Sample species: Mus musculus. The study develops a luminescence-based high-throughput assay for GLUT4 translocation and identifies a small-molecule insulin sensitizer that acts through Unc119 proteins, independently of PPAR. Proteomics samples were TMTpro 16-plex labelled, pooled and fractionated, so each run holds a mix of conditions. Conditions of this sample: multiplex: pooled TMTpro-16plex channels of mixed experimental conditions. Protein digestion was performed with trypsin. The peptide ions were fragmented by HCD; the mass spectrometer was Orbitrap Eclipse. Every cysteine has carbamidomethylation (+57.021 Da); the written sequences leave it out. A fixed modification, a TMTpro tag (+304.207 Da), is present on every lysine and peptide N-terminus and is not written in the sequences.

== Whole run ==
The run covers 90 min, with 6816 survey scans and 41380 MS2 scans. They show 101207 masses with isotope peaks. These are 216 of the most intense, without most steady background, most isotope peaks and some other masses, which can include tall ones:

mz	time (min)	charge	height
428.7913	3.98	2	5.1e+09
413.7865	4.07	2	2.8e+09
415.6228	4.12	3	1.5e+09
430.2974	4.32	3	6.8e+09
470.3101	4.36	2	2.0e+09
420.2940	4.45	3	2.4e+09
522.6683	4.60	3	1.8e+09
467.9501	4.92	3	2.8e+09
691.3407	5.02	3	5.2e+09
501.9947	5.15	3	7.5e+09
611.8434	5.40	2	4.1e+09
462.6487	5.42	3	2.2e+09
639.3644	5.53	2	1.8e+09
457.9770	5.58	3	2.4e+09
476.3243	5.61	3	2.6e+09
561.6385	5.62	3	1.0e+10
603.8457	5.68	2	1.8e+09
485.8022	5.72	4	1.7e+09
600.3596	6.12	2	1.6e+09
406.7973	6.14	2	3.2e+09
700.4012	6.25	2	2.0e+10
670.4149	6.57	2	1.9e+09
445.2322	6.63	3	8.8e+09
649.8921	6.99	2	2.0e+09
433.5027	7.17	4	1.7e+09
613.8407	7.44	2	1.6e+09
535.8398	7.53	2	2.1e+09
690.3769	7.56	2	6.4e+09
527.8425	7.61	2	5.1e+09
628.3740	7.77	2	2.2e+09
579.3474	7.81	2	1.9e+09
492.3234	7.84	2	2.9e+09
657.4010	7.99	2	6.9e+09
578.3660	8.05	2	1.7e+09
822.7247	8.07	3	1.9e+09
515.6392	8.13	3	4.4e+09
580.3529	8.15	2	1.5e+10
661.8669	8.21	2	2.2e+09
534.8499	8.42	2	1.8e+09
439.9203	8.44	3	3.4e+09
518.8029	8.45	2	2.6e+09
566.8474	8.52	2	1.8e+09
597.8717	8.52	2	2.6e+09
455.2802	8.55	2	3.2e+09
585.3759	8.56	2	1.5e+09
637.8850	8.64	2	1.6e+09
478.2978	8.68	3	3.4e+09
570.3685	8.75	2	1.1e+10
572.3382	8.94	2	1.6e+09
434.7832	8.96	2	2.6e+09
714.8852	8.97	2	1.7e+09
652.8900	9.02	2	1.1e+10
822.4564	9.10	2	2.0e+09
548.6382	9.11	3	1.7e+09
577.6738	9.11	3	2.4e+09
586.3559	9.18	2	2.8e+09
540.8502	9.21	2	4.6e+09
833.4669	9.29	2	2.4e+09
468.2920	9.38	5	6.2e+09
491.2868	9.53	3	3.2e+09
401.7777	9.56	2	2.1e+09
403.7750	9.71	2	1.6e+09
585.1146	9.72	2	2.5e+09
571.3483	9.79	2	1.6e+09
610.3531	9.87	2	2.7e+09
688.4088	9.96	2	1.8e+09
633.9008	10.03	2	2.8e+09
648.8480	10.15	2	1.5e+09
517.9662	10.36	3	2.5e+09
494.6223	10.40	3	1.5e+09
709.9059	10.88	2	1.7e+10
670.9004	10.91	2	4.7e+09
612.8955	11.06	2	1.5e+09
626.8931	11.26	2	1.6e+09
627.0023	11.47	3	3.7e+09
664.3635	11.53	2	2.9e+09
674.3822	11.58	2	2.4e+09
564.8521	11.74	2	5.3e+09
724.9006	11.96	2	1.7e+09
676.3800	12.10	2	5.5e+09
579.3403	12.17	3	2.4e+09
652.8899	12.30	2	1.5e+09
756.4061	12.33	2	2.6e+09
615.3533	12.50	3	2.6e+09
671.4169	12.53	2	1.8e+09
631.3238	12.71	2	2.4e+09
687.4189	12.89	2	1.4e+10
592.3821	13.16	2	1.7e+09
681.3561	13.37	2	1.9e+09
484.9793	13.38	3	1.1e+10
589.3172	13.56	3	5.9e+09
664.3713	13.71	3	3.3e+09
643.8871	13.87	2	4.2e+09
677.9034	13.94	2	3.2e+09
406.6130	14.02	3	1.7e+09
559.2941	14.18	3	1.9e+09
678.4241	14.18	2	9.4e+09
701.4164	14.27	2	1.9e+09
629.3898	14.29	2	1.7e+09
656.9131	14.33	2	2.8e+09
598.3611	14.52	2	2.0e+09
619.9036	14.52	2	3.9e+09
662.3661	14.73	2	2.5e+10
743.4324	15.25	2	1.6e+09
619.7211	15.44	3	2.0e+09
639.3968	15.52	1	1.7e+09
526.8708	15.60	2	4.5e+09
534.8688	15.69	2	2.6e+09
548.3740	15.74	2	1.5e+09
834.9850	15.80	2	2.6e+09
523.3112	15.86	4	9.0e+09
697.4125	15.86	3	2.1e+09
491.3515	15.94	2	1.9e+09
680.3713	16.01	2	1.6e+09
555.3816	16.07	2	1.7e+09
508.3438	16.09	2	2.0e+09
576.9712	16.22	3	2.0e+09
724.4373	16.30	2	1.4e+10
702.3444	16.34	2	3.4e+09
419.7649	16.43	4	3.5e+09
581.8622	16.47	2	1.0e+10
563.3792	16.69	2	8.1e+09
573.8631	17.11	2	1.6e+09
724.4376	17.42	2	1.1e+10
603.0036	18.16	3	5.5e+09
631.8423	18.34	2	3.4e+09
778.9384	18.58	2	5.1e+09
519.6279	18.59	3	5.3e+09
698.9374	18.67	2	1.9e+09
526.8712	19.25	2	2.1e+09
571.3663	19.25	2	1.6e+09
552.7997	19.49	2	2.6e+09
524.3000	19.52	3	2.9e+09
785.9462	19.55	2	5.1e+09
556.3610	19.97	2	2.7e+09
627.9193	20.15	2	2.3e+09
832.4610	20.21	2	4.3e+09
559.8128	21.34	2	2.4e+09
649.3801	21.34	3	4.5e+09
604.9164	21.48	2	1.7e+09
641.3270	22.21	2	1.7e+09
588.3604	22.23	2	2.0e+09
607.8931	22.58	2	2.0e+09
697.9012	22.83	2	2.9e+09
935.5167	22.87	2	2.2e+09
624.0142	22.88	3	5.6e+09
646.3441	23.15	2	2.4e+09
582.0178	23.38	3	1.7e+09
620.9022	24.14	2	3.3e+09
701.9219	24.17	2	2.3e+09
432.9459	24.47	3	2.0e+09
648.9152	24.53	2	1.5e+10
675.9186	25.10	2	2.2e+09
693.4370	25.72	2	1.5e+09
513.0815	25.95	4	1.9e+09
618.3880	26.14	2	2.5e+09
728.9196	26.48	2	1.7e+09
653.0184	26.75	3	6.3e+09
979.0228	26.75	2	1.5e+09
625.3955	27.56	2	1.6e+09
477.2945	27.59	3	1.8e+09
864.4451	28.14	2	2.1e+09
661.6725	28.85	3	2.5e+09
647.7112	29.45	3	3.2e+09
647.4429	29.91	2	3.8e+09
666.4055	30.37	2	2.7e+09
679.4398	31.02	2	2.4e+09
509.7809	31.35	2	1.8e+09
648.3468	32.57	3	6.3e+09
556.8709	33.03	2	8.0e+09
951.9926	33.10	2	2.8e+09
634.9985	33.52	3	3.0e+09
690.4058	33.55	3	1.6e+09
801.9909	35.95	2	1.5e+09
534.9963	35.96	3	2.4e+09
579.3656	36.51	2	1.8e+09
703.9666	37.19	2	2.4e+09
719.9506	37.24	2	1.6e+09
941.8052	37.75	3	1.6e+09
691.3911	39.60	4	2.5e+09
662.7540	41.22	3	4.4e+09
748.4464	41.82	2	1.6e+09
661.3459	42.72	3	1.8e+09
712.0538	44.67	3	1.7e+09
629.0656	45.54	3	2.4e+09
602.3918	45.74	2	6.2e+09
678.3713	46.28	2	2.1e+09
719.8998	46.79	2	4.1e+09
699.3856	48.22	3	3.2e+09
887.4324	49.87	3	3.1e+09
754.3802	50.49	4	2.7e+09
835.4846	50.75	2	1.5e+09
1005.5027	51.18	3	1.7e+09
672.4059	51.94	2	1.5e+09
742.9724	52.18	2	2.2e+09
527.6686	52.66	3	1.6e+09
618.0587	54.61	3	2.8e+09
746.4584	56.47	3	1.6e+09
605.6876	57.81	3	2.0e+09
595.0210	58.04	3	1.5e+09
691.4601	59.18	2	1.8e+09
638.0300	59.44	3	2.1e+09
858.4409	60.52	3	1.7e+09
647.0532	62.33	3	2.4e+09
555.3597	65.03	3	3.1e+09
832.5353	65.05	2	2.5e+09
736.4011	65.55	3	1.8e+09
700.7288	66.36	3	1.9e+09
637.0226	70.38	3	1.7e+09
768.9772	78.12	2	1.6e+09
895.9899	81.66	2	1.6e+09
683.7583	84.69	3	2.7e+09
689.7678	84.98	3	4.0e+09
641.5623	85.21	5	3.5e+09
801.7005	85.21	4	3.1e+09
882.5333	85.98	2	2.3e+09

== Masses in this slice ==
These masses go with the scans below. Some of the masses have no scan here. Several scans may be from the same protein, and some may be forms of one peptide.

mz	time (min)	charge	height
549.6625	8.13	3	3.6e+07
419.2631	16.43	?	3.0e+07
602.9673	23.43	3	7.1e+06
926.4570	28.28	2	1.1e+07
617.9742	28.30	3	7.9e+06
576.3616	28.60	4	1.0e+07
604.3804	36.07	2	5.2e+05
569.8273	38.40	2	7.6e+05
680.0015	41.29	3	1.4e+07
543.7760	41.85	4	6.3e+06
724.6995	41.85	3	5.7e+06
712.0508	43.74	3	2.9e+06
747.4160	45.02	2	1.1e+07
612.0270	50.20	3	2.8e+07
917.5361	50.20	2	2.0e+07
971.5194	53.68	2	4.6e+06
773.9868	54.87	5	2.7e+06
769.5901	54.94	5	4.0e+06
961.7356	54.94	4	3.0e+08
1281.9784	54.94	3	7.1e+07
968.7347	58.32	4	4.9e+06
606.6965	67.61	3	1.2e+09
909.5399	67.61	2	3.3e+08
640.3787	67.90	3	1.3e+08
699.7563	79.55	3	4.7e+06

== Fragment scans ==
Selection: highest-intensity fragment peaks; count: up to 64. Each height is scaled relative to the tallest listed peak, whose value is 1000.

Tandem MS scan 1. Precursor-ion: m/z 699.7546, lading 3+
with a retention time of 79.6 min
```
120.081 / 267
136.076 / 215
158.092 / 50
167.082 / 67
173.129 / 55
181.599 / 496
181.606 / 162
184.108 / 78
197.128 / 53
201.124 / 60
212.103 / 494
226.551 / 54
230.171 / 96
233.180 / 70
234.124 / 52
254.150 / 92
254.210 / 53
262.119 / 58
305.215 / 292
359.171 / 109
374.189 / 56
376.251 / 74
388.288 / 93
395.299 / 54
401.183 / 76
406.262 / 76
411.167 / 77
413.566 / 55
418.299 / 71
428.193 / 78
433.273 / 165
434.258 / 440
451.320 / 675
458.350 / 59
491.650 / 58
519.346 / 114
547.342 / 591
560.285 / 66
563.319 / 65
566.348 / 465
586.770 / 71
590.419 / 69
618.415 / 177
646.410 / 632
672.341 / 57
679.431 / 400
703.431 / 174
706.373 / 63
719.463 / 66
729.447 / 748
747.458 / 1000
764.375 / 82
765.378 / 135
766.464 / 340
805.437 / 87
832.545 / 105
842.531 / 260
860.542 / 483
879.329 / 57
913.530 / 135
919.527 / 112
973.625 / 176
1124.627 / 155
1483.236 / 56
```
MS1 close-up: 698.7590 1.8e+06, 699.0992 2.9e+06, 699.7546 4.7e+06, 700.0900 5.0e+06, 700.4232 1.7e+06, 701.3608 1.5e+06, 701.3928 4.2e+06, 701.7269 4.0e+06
Peptide candidates:
1. ELVTIIPNFSLDK (confidence 0.99)
Source protein: DNA replication complex GINS protein PSF2 (Gins2, Q9D600)
Ions assigned:
451.320	y1
566.348	y2
679.431	y3
766.464	y4
913.530	y5
1124.627	y7
434.258	b1
547.342	b2
646.410	b3
747.458	b4
860.542	b5
973.625	b6
729.447	b4-H2O
842.531	b5-H2O
406.262	a1
519.346	a2
618.415	a3
719.463	a4
832.545	a5
173.129	VT-CO internal
184.108	PN-CO internal
201.124	VT internal
212.103	PN internal
234.124	NF-CO internal
262.119	NF internal
359.171	PNF internal
120.081	imm. F
305.215	whole tag

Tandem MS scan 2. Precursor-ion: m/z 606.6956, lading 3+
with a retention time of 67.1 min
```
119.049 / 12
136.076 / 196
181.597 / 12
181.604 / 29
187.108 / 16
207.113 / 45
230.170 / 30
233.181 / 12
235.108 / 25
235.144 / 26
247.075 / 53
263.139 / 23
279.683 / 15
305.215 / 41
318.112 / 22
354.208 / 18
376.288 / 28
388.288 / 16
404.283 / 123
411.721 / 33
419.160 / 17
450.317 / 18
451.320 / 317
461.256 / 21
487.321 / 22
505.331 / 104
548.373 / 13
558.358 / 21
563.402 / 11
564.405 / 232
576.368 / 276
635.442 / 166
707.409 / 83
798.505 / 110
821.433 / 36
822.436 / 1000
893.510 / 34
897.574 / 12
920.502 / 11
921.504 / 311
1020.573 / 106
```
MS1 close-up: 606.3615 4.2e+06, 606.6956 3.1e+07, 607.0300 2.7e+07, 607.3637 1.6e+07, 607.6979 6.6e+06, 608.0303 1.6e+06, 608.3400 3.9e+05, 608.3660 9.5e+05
Peptide candidates:
1. VTAMDVVYALK (confidence 0.99)
Source protein: Histone H4 (H4c1, P62806)
Ions assigned:
451.320	y1
564.405	y2
635.442	y3
798.505	y4
897.574	y5
404.283	b1
505.331	b2
576.368	b3
707.409	b4
822.436	b5
921.504	b6
1020.573	b7
487.321	b2-H2O
558.358	b3-H2O
376.288	a1
548.373	a3
893.510	a6
207.113	YA-CO internal
235.108	YA internal
235.144	VY-CO internal
247.075	MD internal
263.139	VY internal
318.112	AMD internal
419.160	TAMD internal
136.076	imm. Y
305.215	whole tag

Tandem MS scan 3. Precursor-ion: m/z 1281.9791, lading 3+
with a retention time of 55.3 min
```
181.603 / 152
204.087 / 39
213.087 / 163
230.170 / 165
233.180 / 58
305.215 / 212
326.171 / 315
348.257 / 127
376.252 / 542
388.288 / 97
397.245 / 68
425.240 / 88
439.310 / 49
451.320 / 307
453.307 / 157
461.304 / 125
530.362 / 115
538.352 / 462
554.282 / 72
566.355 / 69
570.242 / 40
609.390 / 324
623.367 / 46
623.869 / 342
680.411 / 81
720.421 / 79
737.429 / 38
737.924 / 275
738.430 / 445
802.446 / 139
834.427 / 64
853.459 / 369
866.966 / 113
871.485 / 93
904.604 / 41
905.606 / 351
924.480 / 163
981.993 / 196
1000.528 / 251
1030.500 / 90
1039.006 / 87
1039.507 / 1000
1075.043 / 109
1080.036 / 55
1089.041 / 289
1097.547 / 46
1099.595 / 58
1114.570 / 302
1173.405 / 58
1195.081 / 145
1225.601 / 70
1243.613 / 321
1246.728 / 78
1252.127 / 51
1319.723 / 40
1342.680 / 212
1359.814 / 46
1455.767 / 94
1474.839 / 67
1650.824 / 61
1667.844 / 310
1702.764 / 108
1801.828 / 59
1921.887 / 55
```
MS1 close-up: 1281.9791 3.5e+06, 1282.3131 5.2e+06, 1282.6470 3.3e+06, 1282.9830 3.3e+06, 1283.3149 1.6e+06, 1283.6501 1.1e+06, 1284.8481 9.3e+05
Peptide candidates:
1. APKPEDIDEEDDDVPDLVENFDEASK (confidence 0.99)
Source protein: Transcription factor BTF3 homolog 4 (Btf3l4, Q9CQH7)
Ions assigned:
451.320	y1
538.352	y2
609.390	y3
738.430	y4
853.459	y5
1000.528	y6
1114.570	y7
1243.613	y8
1342.680	y9
1455.767	y10
1667.844	y12
834.427	y12^2+
376.252	b1
905.606	b3
453.307	b3^2+
566.355	b5^2+
1246.728	b6
623.869	b6^2+
1359.814	b7
680.411	b7^2+
1474.839	b8
737.924	b8^2+
802.446	b9^2+
866.966	b10^2+
924.480	b11^2+
981.993	b12^2+
1039.507	b13^2+
1089.041	b14^2+
1195.081	b16^2+
720.421	y4-H2O
1097.547	y7-NH3
1225.601	y8-H2O
1650.824	y12-NH3
1030.500	b13-H2O^2+
1080.036	b14-H2O^2+
348.257	a1
213.087	PD internal
326.171	PDL internal
425.240	VPDL internal
530.362	PK internal
554.282	PDLVE internal
570.242	PEDID internal
871.485	PKPED internal
305.215	whole tag

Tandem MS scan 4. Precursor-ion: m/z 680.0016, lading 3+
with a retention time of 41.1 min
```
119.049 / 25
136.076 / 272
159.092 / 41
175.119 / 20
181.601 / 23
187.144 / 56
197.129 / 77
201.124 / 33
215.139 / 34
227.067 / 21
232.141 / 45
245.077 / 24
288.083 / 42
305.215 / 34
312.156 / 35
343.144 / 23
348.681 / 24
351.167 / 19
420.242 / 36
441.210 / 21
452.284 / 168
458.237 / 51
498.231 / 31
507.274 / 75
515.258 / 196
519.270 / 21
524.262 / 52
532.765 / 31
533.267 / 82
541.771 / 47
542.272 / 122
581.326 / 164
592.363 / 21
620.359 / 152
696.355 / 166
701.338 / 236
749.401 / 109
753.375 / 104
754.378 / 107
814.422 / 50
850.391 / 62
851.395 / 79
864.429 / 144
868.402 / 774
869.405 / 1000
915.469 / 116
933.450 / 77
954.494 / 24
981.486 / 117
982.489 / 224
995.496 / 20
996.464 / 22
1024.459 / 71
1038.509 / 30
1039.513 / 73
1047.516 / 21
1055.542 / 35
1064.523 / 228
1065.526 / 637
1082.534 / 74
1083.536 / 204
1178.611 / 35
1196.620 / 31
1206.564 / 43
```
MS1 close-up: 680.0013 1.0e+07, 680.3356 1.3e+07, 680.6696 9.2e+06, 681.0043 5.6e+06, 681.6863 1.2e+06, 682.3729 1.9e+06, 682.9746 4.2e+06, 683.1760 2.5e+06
Peptide candidates:
1. DSLEDCVTIWGPEGR (confidence 0.99)
Source protein: C-type mannose receptor 2 (Mrc2, Q64449)
Ions assigned:
175.119	y1
232.141	y2
458.237	y4
515.258	y5
701.338	y6
814.422	y7
915.469	y8
420.242	b1
507.274	b2
620.359	b3
749.401	b4
864.429	b5
1024.459	b6
441.210	y4-NH3
498.231	y5-NH3
1206.564	b8-H2O
592.363	a3
996.464	a6
159.092	imm. W
305.215	whole tag

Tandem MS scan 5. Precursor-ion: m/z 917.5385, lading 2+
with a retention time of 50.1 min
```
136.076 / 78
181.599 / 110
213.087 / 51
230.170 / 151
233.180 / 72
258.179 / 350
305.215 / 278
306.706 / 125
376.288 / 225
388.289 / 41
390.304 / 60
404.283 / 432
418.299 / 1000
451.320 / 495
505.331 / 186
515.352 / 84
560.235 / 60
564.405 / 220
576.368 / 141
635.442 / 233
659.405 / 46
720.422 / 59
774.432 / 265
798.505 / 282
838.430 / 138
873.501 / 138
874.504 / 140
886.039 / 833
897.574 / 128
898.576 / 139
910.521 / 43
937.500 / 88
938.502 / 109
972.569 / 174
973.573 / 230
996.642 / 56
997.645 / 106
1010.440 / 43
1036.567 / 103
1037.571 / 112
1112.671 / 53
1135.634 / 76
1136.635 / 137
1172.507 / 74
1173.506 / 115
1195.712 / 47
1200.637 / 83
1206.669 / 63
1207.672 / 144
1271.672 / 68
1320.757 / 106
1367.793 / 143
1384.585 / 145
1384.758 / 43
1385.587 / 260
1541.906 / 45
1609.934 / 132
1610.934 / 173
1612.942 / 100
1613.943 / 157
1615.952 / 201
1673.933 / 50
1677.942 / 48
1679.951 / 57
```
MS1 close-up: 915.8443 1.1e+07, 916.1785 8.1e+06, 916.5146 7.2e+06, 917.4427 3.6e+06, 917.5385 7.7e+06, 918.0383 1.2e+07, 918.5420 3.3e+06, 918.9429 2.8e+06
Relative to scan 2, the neutral mass is about 16.00 Da heavier. Shared peaks include scan 2's b1, b2, b3, y1, y2, y3, y4 and y5. Moved by the same mass: that scan's b5 to 838.430, b6 to 937.500, b7 to 1036.567.
Peptide candidates:
1. VTAM[Oxidation]DVVYALK (confidence 0.99)
Source protein: Histone H4 (H4c1, P62806)
Ions assigned:
451.320	y1
564.405	y2
635.442	y3
798.505	y4
897.574	y5
996.642	y6
404.283	b1
505.331	b2
576.368	b3
838.430	b5
937.500	b6
1036.567	b7
659.405	b4-CH4SO
774.432	b5-CH4SO
873.501	b6-CH4SO
972.569	b7-CH4SO
1135.634	b8-CH4SO
1206.669	b9-CH4SO
376.288	a1
136.076	imm. Y
305.215	whole tag
874.504	b6-CH4SO iso1
898.576	y5 iso1
1037.571	b7 iso1

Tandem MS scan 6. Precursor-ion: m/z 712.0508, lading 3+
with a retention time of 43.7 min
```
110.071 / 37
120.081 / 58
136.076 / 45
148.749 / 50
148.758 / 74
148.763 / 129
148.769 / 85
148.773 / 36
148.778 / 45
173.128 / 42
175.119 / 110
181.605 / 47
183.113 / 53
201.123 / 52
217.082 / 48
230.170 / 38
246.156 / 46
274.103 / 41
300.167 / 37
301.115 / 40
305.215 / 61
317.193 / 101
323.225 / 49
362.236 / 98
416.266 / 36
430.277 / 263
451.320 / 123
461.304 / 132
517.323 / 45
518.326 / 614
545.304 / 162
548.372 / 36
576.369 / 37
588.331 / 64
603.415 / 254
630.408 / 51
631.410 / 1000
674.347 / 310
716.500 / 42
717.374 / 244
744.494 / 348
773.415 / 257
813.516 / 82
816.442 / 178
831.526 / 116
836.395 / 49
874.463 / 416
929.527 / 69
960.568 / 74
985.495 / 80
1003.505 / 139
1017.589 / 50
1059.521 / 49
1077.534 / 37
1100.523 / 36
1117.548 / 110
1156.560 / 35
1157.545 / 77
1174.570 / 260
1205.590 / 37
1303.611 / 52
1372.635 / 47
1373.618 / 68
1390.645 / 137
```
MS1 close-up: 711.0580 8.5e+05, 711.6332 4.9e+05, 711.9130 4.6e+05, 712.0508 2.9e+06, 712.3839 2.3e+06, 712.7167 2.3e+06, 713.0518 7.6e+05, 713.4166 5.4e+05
Peptide candidates:
1. GVGIISEGNETVEDIAAR (confidence 0.99)
Source protein: Sodium/potassium-transporting ATPase subunit alpha-1 (Atp1a1, Q8VDN2) (or a close relative)
Ions assigned:
175.119	y1
246.156	y2
317.193	y3
430.277	y4
545.304	y5
674.347	y6
773.415	y7
874.463	y8
1003.505	y9
1117.548	y10
1174.570	y11
1303.611	y12
1390.645	y13
362.236	b1
461.304	b2
518.326	b3
631.410	b4
744.494	b5
831.526	b6
960.568	b7
1017.589	b8
300.167	y3-NH3
985.495	y9-H2O
1100.523	y10-NH3
1156.560	y11-H2O
1157.545	y11-NH3
1372.635	y13-H2O
1373.618	y13-NH3
813.516	b6-H2O
603.415	a4
716.500	a5
173.128	IS-CO internal
183.113	IS-H2O internal
201.123	IS internal
217.082	SE internal
274.103	SEG internal
301.115	EGN internal
305.215	whole tag

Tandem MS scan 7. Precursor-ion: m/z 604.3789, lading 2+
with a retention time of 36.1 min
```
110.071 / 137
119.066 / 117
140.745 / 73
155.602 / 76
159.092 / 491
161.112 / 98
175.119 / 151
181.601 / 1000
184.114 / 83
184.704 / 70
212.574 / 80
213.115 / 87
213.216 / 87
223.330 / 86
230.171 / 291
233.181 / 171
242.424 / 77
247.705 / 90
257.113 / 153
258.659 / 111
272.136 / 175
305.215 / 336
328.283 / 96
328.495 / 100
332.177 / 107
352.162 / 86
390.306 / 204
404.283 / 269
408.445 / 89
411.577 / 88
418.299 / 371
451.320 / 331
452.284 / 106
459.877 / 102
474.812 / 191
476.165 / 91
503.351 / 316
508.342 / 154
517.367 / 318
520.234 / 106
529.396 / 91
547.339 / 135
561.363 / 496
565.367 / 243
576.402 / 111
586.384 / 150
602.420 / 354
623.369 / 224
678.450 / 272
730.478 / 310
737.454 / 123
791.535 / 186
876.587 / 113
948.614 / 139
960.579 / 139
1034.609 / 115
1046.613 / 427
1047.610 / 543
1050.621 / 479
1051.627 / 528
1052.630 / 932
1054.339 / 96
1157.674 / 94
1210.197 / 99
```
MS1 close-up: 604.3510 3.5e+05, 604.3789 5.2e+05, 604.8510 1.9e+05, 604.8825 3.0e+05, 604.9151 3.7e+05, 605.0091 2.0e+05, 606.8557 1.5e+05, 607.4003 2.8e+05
Peptide candidates: not identified

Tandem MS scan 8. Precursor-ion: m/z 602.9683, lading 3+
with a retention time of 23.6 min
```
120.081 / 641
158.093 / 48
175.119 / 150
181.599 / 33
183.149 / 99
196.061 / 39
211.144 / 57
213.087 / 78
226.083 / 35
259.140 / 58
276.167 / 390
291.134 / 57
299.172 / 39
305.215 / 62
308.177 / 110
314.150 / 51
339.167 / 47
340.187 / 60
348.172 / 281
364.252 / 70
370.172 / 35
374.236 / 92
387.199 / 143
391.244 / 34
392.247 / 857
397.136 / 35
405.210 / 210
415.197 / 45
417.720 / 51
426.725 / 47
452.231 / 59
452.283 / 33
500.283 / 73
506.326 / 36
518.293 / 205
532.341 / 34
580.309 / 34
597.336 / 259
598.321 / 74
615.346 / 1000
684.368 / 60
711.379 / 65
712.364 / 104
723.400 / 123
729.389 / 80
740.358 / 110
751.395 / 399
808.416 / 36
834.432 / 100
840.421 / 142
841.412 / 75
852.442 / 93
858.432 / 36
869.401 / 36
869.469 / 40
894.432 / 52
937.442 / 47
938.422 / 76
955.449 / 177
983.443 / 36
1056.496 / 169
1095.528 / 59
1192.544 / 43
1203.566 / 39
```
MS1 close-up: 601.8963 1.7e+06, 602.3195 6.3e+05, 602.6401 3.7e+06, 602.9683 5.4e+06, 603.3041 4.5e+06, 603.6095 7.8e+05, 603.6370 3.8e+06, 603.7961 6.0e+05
Peptide candidates:
1. SPDFTN[Ammonia-loss]ENPLETR (confidence 0.75)
2. other (confidence 0.25)
Source protein: Sodium/potassium-transporting ATPase subunit alpha-1 (Atp1a1, Q8VDN2), if the peptide is right
Ions assigned:
175.119	y1
276.167	y2
405.210	y3
518.293	y4
615.346	y5
308.177	y5^2+
729.389	y6
858.432	y7
955.449	y8
1056.496	y9
1203.566	y10
392.247	b1
751.395	b4
852.442	b5
1192.544	b8
158.093	y1-NH3
259.140	y2-NH3
387.199	y3-H2O
500.283	y4-H2O
597.336	y5-H2O
598.321	y5-NH3
299.172	y5-H2O^2+
711.379	y6-H2O
712.364	y6-NH3
840.421	y7-H2O
841.412	y7-NH3
937.442	y8-H2O
938.422	y8-NH3
834.432	b5-H2O
364.252	a1
723.400	a4
183.149	PL-CO internal
211.144	PL internal
213.087	PD internal
340.187	PLE internal
120.081	imm. F
305.215	whole tag

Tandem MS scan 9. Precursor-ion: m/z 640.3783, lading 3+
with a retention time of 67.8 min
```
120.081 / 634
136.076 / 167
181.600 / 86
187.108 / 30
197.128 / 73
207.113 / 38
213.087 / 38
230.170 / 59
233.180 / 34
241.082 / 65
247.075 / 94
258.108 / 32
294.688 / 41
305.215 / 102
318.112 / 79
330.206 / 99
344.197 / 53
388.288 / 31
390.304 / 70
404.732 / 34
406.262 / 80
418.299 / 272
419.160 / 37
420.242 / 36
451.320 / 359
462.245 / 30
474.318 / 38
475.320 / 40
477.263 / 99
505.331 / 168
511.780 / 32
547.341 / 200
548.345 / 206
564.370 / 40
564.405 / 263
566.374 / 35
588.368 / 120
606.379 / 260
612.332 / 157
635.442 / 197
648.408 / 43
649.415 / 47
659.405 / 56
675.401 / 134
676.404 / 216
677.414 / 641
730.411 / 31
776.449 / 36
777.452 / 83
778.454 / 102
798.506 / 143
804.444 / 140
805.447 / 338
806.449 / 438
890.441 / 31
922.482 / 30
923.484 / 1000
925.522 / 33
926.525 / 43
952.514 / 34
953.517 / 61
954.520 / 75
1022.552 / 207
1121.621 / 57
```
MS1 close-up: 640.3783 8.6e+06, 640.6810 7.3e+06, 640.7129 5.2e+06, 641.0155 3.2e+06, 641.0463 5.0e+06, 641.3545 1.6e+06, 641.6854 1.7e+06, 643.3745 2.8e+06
Against scan 2, this peptide measures about 101.05 Da heavier. The peaks in common include that scan's y1, y2, y3 and y4. Moved by the same mass: that scan's b1 to 505.331 (b2 here), b2 to 606.379 (b3 here), b3 to 677.414 (b4 here), b5 to 923.484 (b6 here), b6 to 1022.552 (b7 here).
Peptide candidates:
1. TVTAMDVVYALK (confidence 0.99)
Source protein: Histone H4 (H4c1, P62806)
Ions assigned:
451.320	y1
564.405	y2
635.442	y3
798.506	y4
406.262	b1
505.331	b2
606.379	b3
677.414	b4
923.484	b6
1022.552	b7
1121.621	b8
588.368	b3-H2O
659.405	b4-H2O
247.075	MD internal
318.112	AMD internal
419.160	TAMD internal
136.076	imm. Y
305.215	whole tag

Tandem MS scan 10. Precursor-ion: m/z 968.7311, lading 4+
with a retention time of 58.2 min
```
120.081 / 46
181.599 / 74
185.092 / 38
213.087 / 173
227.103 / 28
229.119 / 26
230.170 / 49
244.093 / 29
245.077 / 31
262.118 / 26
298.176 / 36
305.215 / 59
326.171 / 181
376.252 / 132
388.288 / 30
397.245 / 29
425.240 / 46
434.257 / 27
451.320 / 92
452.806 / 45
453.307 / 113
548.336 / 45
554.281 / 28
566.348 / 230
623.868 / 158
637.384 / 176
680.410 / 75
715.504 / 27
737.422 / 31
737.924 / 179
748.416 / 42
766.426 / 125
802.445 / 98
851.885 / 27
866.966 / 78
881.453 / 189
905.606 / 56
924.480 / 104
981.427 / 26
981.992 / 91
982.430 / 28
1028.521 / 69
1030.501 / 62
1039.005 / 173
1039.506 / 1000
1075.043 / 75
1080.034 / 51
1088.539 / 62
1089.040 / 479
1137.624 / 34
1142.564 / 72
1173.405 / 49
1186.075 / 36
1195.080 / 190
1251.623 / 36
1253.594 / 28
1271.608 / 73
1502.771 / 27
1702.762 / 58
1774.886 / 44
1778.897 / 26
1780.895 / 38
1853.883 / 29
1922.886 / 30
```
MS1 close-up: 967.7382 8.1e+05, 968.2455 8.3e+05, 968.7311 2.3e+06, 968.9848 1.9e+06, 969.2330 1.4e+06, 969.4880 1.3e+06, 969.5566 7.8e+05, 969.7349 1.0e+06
Compared with scan 3, the neutral mass is about 27.98 Da heavier. Recurring here: scan 3's b9^2+, b10^2+, b11^2+, b12^2+, b13^2+, b14^2+, b16^2+ and y1. Moved by the same mass: scan 3's y3 to 637.384, y4 to 766.426, y5 to 881.453, y6 to 1028.521, y7 to 1142.564.
Peptide candidates:
1. APKPEDIDEEDDDVPDLVENFDEAS[Formyl]K (confidence 0.90)
Source protein: Transcription factor BTF3 homolog 4 (Btf3l4, Q9CQH7)
Ions assigned:
451.320	y1
566.348	y2
637.384	y3
766.426	y4
881.453	y5
1028.521	y6
1142.564	y7
1271.608	y8
376.252	b1
905.606	b3
453.307	b3^2+
623.868	b6^2+
680.410	b7^2+
737.924	b8^2+
802.445	b9^2+
866.966	b10^2+
924.480	b11^2+
981.992	b12^2+
1039.506	b13^2+
1089.040	b14^2+
1195.080	b16^2+
1251.623	b17^2+
548.336	y2-H2O
748.416	y4-H2O
1253.594	y8-H2O
1030.501	b13-H2O^2+
1080.034	b14-H2O^2+
1186.075	b16-H2O^2+
185.092	PD-CO internal
213.087	PD internal
227.103	PE internal
229.119	DI internal
244.093	EN internal
245.077	ED internal
262.118	NF internal
326.171	PDL internal
425.240	VPDL internal
554.281	PDLVE internal
120.081	imm. F
305.215	whole tag

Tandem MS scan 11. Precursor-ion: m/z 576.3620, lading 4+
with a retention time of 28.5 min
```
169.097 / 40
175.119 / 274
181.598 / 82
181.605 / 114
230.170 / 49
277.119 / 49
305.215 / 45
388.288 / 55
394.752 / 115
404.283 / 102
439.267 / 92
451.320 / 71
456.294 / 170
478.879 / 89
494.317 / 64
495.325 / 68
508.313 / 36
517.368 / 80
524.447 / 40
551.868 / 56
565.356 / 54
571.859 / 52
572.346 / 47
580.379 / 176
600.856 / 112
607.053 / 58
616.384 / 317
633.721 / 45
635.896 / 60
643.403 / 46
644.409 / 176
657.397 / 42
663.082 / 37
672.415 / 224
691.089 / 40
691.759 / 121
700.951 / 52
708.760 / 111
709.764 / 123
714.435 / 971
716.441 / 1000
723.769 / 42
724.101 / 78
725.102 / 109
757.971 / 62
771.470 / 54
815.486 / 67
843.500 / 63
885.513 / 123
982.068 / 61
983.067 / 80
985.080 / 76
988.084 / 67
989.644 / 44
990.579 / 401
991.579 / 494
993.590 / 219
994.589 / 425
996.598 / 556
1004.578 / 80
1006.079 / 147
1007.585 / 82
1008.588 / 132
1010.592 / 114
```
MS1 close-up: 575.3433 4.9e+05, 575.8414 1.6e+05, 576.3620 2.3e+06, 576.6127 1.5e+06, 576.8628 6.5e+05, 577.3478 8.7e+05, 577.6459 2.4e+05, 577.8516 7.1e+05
Peptide candidates:
1. VLRDNIQGITKPAIR (confidence 0.99)
Source protein: Histone H4 (H4c1, P62806)
Ions assigned:
175.119	y1
456.294	y4
989.644	y6
495.325	y6^2+
551.868	y7^2+
580.379	y8^2+
644.409	y9^2+
700.951	y10^2+
757.971	y11^2+
815.486	y12^2+
633.721	y14^3+
404.283	b1
517.368	b2
394.752	b4^2+
508.313	b6^2+
572.346	b7^2+
600.856	b8^2+
657.397	b9^2+
616.384	b11^3+
672.415	b13^3+
439.267	y4-NH3
635.896	y9-NH3^2+
771.470	b4-NH3
885.513	b5-NH3
571.859	prec-H2O^4+
305.215	whole tag

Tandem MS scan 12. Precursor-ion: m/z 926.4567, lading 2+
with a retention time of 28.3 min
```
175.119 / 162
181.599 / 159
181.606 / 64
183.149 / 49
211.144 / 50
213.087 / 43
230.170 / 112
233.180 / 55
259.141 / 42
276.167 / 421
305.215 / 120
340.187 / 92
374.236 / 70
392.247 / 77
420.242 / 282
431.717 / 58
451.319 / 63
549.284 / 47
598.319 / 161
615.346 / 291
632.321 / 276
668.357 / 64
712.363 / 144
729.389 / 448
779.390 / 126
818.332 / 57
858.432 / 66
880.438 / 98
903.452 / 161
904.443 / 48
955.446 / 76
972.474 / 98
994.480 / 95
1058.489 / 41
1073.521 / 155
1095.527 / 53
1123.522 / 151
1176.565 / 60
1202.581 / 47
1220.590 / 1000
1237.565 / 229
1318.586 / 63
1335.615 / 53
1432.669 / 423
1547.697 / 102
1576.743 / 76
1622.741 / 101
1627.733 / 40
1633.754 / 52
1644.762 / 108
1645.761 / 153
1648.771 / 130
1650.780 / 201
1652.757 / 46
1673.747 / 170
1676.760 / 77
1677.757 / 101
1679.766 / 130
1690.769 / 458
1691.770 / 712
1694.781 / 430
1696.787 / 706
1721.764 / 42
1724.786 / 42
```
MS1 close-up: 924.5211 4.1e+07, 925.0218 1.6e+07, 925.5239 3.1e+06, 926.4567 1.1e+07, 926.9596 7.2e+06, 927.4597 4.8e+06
Peptide candidates:
1. S[Formyl]PDFTNENPLETR (confidence 0.90)
Source protein: Sodium/potassium-transporting ATPase subunit alpha-1 (Atp1a1, Q8VDN2)
Ions assigned:
175.119	y1
276.167	y2
615.346	y5
729.389	y6
858.432	y7
972.474	y8
1073.521	y9
1220.590	y10
1335.615	y11
1432.669	y12
420.242	b1
632.321	b3
779.390	b4
880.438	b5
994.480	b6
1123.522	b7
1237.565	b8
1576.743	b11
259.141	y2-NH3
598.319	y5-NH3
712.363	y6-NH3
955.446	y8-NH3
1202.581	y10-H2O
1318.586	y11-NH3
392.247	a1
1095.527	a7
183.149	PL-CO internal
211.144	PL internal
213.087	PD internal
340.187	PLE internal
305.215	whole tag

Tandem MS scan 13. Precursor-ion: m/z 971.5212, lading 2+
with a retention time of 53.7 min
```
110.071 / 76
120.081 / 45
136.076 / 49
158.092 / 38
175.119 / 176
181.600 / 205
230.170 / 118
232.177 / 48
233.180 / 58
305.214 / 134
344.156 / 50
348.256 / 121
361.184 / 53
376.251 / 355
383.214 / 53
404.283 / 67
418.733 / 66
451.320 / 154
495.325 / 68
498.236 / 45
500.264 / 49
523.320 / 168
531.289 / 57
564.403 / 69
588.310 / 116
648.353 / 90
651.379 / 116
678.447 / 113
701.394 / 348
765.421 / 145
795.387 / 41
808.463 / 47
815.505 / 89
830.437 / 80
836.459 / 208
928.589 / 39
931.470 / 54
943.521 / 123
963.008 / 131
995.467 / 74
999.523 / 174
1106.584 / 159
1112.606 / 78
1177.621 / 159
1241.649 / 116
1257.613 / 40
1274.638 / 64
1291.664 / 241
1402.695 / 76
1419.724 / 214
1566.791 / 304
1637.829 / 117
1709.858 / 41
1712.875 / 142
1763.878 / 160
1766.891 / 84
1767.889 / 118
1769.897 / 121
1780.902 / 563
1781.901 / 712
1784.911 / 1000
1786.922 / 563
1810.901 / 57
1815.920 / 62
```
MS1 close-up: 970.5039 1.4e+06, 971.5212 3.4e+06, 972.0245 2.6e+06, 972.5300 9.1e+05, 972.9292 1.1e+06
Peptide candidates:
1. AFQNAYLELGGLGER (confidence 0.99)
Source protein: Sodium/potassium-transporting ATPase subunit alpha-1 (Atp1a1, Q8VDN2) (or a close relative)
Ions assigned:
175.119	y1
361.184	y3
531.289	y5
588.310	y6
701.394	y7
830.437	y8
943.521	y9
1106.584	y10
1177.621	y11
1291.664	y12
1419.724	y13
1566.791	y14
376.251	b1
523.320	b2
651.379	b3
765.421	b4
836.459	b5
999.523	b6
1112.606	b7
1241.649	b8
158.092	y1-NH3
344.156	y3-NH3
1274.638	y12-NH3
1402.695	y13-NH3
348.256	a1
495.325	a2
808.463	a5
963.008	prec-NH3^2+
120.081	imm. F
136.076	imm. Y
305.214	whole tag

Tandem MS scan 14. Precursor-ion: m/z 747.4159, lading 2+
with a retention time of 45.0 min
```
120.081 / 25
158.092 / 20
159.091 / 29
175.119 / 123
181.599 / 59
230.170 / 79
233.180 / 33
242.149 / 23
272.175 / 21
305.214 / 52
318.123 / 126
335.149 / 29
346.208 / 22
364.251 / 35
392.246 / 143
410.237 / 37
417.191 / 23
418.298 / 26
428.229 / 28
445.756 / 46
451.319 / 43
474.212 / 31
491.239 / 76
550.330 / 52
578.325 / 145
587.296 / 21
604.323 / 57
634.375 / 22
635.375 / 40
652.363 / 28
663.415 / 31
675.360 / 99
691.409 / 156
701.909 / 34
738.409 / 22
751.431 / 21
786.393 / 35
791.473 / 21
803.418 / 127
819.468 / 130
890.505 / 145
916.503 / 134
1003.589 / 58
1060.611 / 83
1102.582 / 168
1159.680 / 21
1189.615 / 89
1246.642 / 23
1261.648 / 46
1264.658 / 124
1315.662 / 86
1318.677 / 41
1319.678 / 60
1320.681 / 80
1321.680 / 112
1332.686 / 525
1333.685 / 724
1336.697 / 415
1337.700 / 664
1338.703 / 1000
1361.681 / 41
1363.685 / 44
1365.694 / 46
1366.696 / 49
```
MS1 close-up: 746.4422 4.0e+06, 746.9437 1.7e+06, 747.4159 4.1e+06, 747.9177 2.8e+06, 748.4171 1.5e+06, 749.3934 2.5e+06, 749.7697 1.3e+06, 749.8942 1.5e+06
Peptide candidates:
1. SWIQALGVCR (confidence 0.99)
Source protein: C-type mannose receptor 2 (Mrc2, Q64449)
Ions assigned:
175.119	y1
335.149	y2
491.239	y4
604.323	y5
675.360	y6
803.418	y7
916.503	y8
1102.582	y9
392.246	b1
578.325	b2
691.409	b3
819.468	b4
890.505	b5
1003.589	b6
1060.611	b7
1159.680	b8
158.092	y1-NH3
318.123	y2-NH3
417.191	y3-NH3
474.212	y4-NH3
587.296	y5-NH3
786.393	y7-NH3
364.251	a1
550.330	a2
663.415	a3
791.473	a4
738.409	prec-H2O^2+
242.149	ALG internal
428.229	WIQ internal
159.091	imm. W
305.214	whole tag

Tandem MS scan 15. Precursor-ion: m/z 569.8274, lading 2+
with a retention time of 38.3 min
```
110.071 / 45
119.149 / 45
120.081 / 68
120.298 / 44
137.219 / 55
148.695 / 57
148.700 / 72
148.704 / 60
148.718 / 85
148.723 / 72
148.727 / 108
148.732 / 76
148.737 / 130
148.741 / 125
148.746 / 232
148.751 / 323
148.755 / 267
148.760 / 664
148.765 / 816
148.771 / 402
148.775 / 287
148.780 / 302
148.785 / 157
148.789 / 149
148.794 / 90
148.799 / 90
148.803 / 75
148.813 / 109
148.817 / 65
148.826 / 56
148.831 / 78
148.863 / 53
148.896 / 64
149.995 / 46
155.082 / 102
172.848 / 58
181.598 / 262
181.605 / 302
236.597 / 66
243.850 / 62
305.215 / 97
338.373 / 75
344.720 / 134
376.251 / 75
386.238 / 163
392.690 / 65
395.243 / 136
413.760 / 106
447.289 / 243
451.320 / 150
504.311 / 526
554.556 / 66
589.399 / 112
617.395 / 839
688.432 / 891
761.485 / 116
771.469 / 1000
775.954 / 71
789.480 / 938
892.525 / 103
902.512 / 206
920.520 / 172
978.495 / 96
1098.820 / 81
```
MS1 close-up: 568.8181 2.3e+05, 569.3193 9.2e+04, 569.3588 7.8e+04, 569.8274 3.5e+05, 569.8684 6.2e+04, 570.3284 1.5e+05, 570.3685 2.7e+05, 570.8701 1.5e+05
Peptide candidates:
1. AAGLATMIS (confidence 0.99)
Source protein: Splicing factor 3B subunit 1 (Sf3b1, Q99NB9)
Ions assigned:
376.251	b1
447.289	b2
504.311	b3
617.395	b4
688.432	b5
789.480	b6
920.520	b7
771.469	b6-H2O
902.512	b7-H2O
589.399	a4
761.485	a6
892.525	a7
305.215	whole tag

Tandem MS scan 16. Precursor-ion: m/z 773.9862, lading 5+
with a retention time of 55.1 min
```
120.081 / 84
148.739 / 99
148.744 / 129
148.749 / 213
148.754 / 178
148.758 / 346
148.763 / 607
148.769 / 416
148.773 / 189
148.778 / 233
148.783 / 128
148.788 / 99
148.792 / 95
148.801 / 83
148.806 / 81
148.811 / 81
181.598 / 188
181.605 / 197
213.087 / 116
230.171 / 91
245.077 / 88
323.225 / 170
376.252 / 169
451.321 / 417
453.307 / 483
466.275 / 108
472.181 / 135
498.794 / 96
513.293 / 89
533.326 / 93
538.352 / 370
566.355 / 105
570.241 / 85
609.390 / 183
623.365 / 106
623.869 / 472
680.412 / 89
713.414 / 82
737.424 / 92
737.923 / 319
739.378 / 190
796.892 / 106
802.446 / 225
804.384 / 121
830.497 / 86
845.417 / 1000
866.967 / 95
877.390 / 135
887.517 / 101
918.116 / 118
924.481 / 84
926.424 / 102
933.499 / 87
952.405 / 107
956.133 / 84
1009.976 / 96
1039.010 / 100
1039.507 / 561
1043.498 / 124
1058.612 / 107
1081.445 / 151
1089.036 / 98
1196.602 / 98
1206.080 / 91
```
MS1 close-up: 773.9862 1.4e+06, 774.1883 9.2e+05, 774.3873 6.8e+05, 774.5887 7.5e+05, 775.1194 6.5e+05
Against scan 3, this peptide measures about 21.98 Da heavier. Recurring here: scan 3's b9^2+, b10^2+, b11^2+, b13^2+, b14^2+, y1, y2 and y3. Moved by the same mass, divided by the ion's charge: that scan's y12^2+ to 845.417.
Peptide candidates:
1. APKPEDIDEEDDDVPDLVENFDEASK, carrying a sodium ion in place of a proton (+21.982 Da) at an undetermined site (confidence 0.90)
Source protein: Transcription factor BTF3 homolog 4 (Btf3l4, Q9CQH7)
Ions assigned:
451.321	y1
538.352	y2
609.390	y3
739.378	y10^2+
796.892	y11^2+
845.417	y12^2+
1009.976	y15^2+
376.252	b1
453.307	b3^2+
566.355	b5^2+
623.869	b6^2+
680.412	b7^2+
737.923	b8^2+
802.446	b9^2+
866.967	b10^2+
924.481	b11^2+
1039.507	b13^2+
1089.036	b14^2+
213.087	PD internal
245.077	ED internal
570.241	PEDID internal
120.081	imm. F

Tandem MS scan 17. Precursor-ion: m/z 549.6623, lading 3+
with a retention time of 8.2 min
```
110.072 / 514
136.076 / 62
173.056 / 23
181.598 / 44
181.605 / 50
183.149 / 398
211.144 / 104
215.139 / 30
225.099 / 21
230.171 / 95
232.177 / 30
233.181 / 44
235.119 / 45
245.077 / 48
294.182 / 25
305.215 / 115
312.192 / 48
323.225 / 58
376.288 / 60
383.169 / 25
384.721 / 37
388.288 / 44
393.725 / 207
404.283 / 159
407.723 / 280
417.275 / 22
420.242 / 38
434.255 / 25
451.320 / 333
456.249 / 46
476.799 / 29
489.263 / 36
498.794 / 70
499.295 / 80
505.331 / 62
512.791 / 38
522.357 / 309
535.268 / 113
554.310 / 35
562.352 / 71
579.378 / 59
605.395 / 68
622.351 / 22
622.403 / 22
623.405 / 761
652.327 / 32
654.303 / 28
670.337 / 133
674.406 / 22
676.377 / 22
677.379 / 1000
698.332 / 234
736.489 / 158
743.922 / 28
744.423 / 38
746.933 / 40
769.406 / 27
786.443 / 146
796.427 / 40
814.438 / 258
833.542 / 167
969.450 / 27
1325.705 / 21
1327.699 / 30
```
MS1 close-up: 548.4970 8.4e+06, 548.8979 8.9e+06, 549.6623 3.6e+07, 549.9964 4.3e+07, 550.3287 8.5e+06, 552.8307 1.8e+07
Peptide candidates:
1. VTGDHPITAK (confidence 0.99)
Source protein: Sodium/potassium-transporting ATPase subunit alpha-1 (Atp1a1, Q8VDN2) (or a close relative)
Ions assigned:
451.320	y1
522.357	y2
623.405	y3
736.489	y4
833.542	y5
417.275	y5^2+
622.351	y9^2+
404.283	b1
505.331	b2
562.352	b3
677.379	b4
814.438	b5
407.723	b5^2+
456.249	b6^2+
512.791	b7^2+
605.395	y3-H2O
476.799	y6-H2O^2+
796.427	b5-H2O
554.310	b8-H2O^2+
376.288	a1
786.443	a5
173.056	GD internal
183.149	PI-CO internal
211.144	PI internal
215.139	IT internal
235.119	HP internal
294.182	PIT-H2O internal
312.192	PIT internal
110.072	imm. H
305.215	whole tag

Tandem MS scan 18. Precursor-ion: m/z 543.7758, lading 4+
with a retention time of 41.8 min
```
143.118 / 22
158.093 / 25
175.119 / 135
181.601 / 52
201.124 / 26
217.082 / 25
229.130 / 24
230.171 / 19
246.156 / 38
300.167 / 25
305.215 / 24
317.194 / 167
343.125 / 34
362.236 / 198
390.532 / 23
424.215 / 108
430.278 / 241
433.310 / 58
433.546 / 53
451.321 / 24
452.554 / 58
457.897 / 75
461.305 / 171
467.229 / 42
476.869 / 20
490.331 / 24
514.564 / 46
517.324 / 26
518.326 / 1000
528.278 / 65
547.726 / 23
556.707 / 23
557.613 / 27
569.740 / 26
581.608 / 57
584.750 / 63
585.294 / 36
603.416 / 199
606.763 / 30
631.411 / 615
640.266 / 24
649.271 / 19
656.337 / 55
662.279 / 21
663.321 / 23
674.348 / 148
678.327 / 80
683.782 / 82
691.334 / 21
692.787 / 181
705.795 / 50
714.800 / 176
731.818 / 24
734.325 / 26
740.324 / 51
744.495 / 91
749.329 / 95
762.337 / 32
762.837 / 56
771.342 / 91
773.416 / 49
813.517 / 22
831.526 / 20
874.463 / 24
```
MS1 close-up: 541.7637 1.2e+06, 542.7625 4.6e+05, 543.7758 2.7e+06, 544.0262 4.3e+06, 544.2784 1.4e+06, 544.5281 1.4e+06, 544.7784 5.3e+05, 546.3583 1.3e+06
Relative to scan 6, this peptide measures about 37.94 Da heavier. Recurring here: that scan's b6, y1, y2, y3, y4, y6, y7 and y8.
Peptide candidates:
1. GVGIISEGNETVEDIAAR + a calcium ion in place of two protons (+37.947 Da) (site open) (confidence 0.90)
Source protein: Sodium/potassium-transporting ATPase subunit alpha-1 (Atp1a1, Q8VDN2) (or a close relative)
Ions assigned:
175.119	y1
246.156	y2
317.194	y3
430.278	y4
674.348	y6
773.416	y7
874.463	y8
606.763	y11^2+
714.800	y13^2+
771.342	y14^2+
362.236	b1
461.305	b2
518.326	b3
631.411	b4
744.495	b5
831.526	b6
158.093	y1-NH3
229.130	y2-NH3
300.167	y3-NH3
528.278	y5-NH3
656.337	y6-H2O
569.740	y10-NH3^2+
662.279	y12-H2O^2+
705.795	y13-H2O^2+
762.337	y14-H2O^2+
813.517	b6-H2O
433.310	a2
490.331	a3
603.416	a4
201.124	IS internal
217.082	SE internal
305.215	whole tag
762.837	y14-H2O^2+ iso1

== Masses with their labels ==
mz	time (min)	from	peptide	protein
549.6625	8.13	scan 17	VTGDHPITAK	Atp1a1 (or a close relative)
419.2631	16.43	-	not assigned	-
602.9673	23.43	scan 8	SPDFTN[Ammonia-loss]ENPLETR (uncertain)	Atp1a1, if the peptide is right
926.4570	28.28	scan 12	S[Formyl]PDFTNENPLETR	Atp1a1
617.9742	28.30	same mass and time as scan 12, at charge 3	S[Formyl]PDFTNENPLETR	Atp1a1
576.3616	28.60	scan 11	VLRDNIQGITKPAIR	H4c1
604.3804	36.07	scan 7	not assigned	-
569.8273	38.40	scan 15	AAGLATMIS	Sf3b1
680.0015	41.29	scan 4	DSLEDCVTIWGPEGR	Mrc2
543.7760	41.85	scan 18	GVGIISEGNETVEDIAAR + a calcium ion in place of two protons (+37.947 Da) (site open)	Atp1a1 (or a close relative)
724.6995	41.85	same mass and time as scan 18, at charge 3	GVGIISEGNETVEDIAAR plus a calcium ion in place of two protons (+37.947 Da), site not determined	Atp1a1 (or a close relative)
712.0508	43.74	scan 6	GVGIISEGNETVEDIAAR	Atp1a1 (or a close relative)
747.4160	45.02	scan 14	SWIQALGVCR	Mrc2
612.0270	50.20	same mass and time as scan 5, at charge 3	VTAM[Oxidation]DVVYALK	H4c1
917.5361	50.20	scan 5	VTAM[Oxidation]DVVYALK	H4c1
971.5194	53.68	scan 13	AFQNAYLELGGLGER	Atp1a1 (or a close relative)
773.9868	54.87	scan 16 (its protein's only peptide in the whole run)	APKPEDIDEEDDDVPDLVENFDEASK and a sodium ion in place of a proton (+21.982 Da), position not fixed by the fragments	Btf3l4 (rests on one peptide)
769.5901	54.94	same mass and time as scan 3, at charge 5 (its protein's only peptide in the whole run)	APKPEDIDEEDDDVPDLVENFDEASK	Btf3l4 (rests on one peptide)
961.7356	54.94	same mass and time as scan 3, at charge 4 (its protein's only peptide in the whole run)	APKPEDIDEEDDDVPDLVENFDEASK	Btf3l4 (rests on one peptide)
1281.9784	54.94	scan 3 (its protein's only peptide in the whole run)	APKPEDIDEEDDDVPDLVENFDEASK	Btf3l4 (rests on one peptide)
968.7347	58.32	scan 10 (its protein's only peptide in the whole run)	APKPEDIDEEDDDVPDLVENFDEAS[Formyl]K	Btf3l4 (rests on one peptide)
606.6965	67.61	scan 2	VTAMDVVYALK	H4c1
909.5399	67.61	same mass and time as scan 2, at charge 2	VTAMDVVYALK	H4c1
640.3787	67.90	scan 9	TVTAMDVVYALK	H4c1
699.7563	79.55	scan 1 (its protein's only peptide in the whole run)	ELVTIIPNFSLDK	Gins2 (rests on one peptide)

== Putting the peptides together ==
- Scans 2, 5, 9 and 11: 3 peptides of Histone H4 (H4c1, P62806). These scans cover residues 22-36 and 81-92 of its 103 residues.
- Scans 4 and 14: 2 peptides of C-type mannose receptor 2 (Mrc2, Q64449). These scans cover residues 475-489 and 695-704 of its 1479 residues.
- Scans 6, 12, 13, 17 and 18: 4 peptides of Sodium/potassium-transporting ATPase subunit alpha-1 (Atp1a1, Q8VDN2). These scans cover residues 228-240, 537-551, 616-625 and 630-647 of its 1023 residues. 3 of the peptides could also come from a close relative. Scan 8 may belong here too.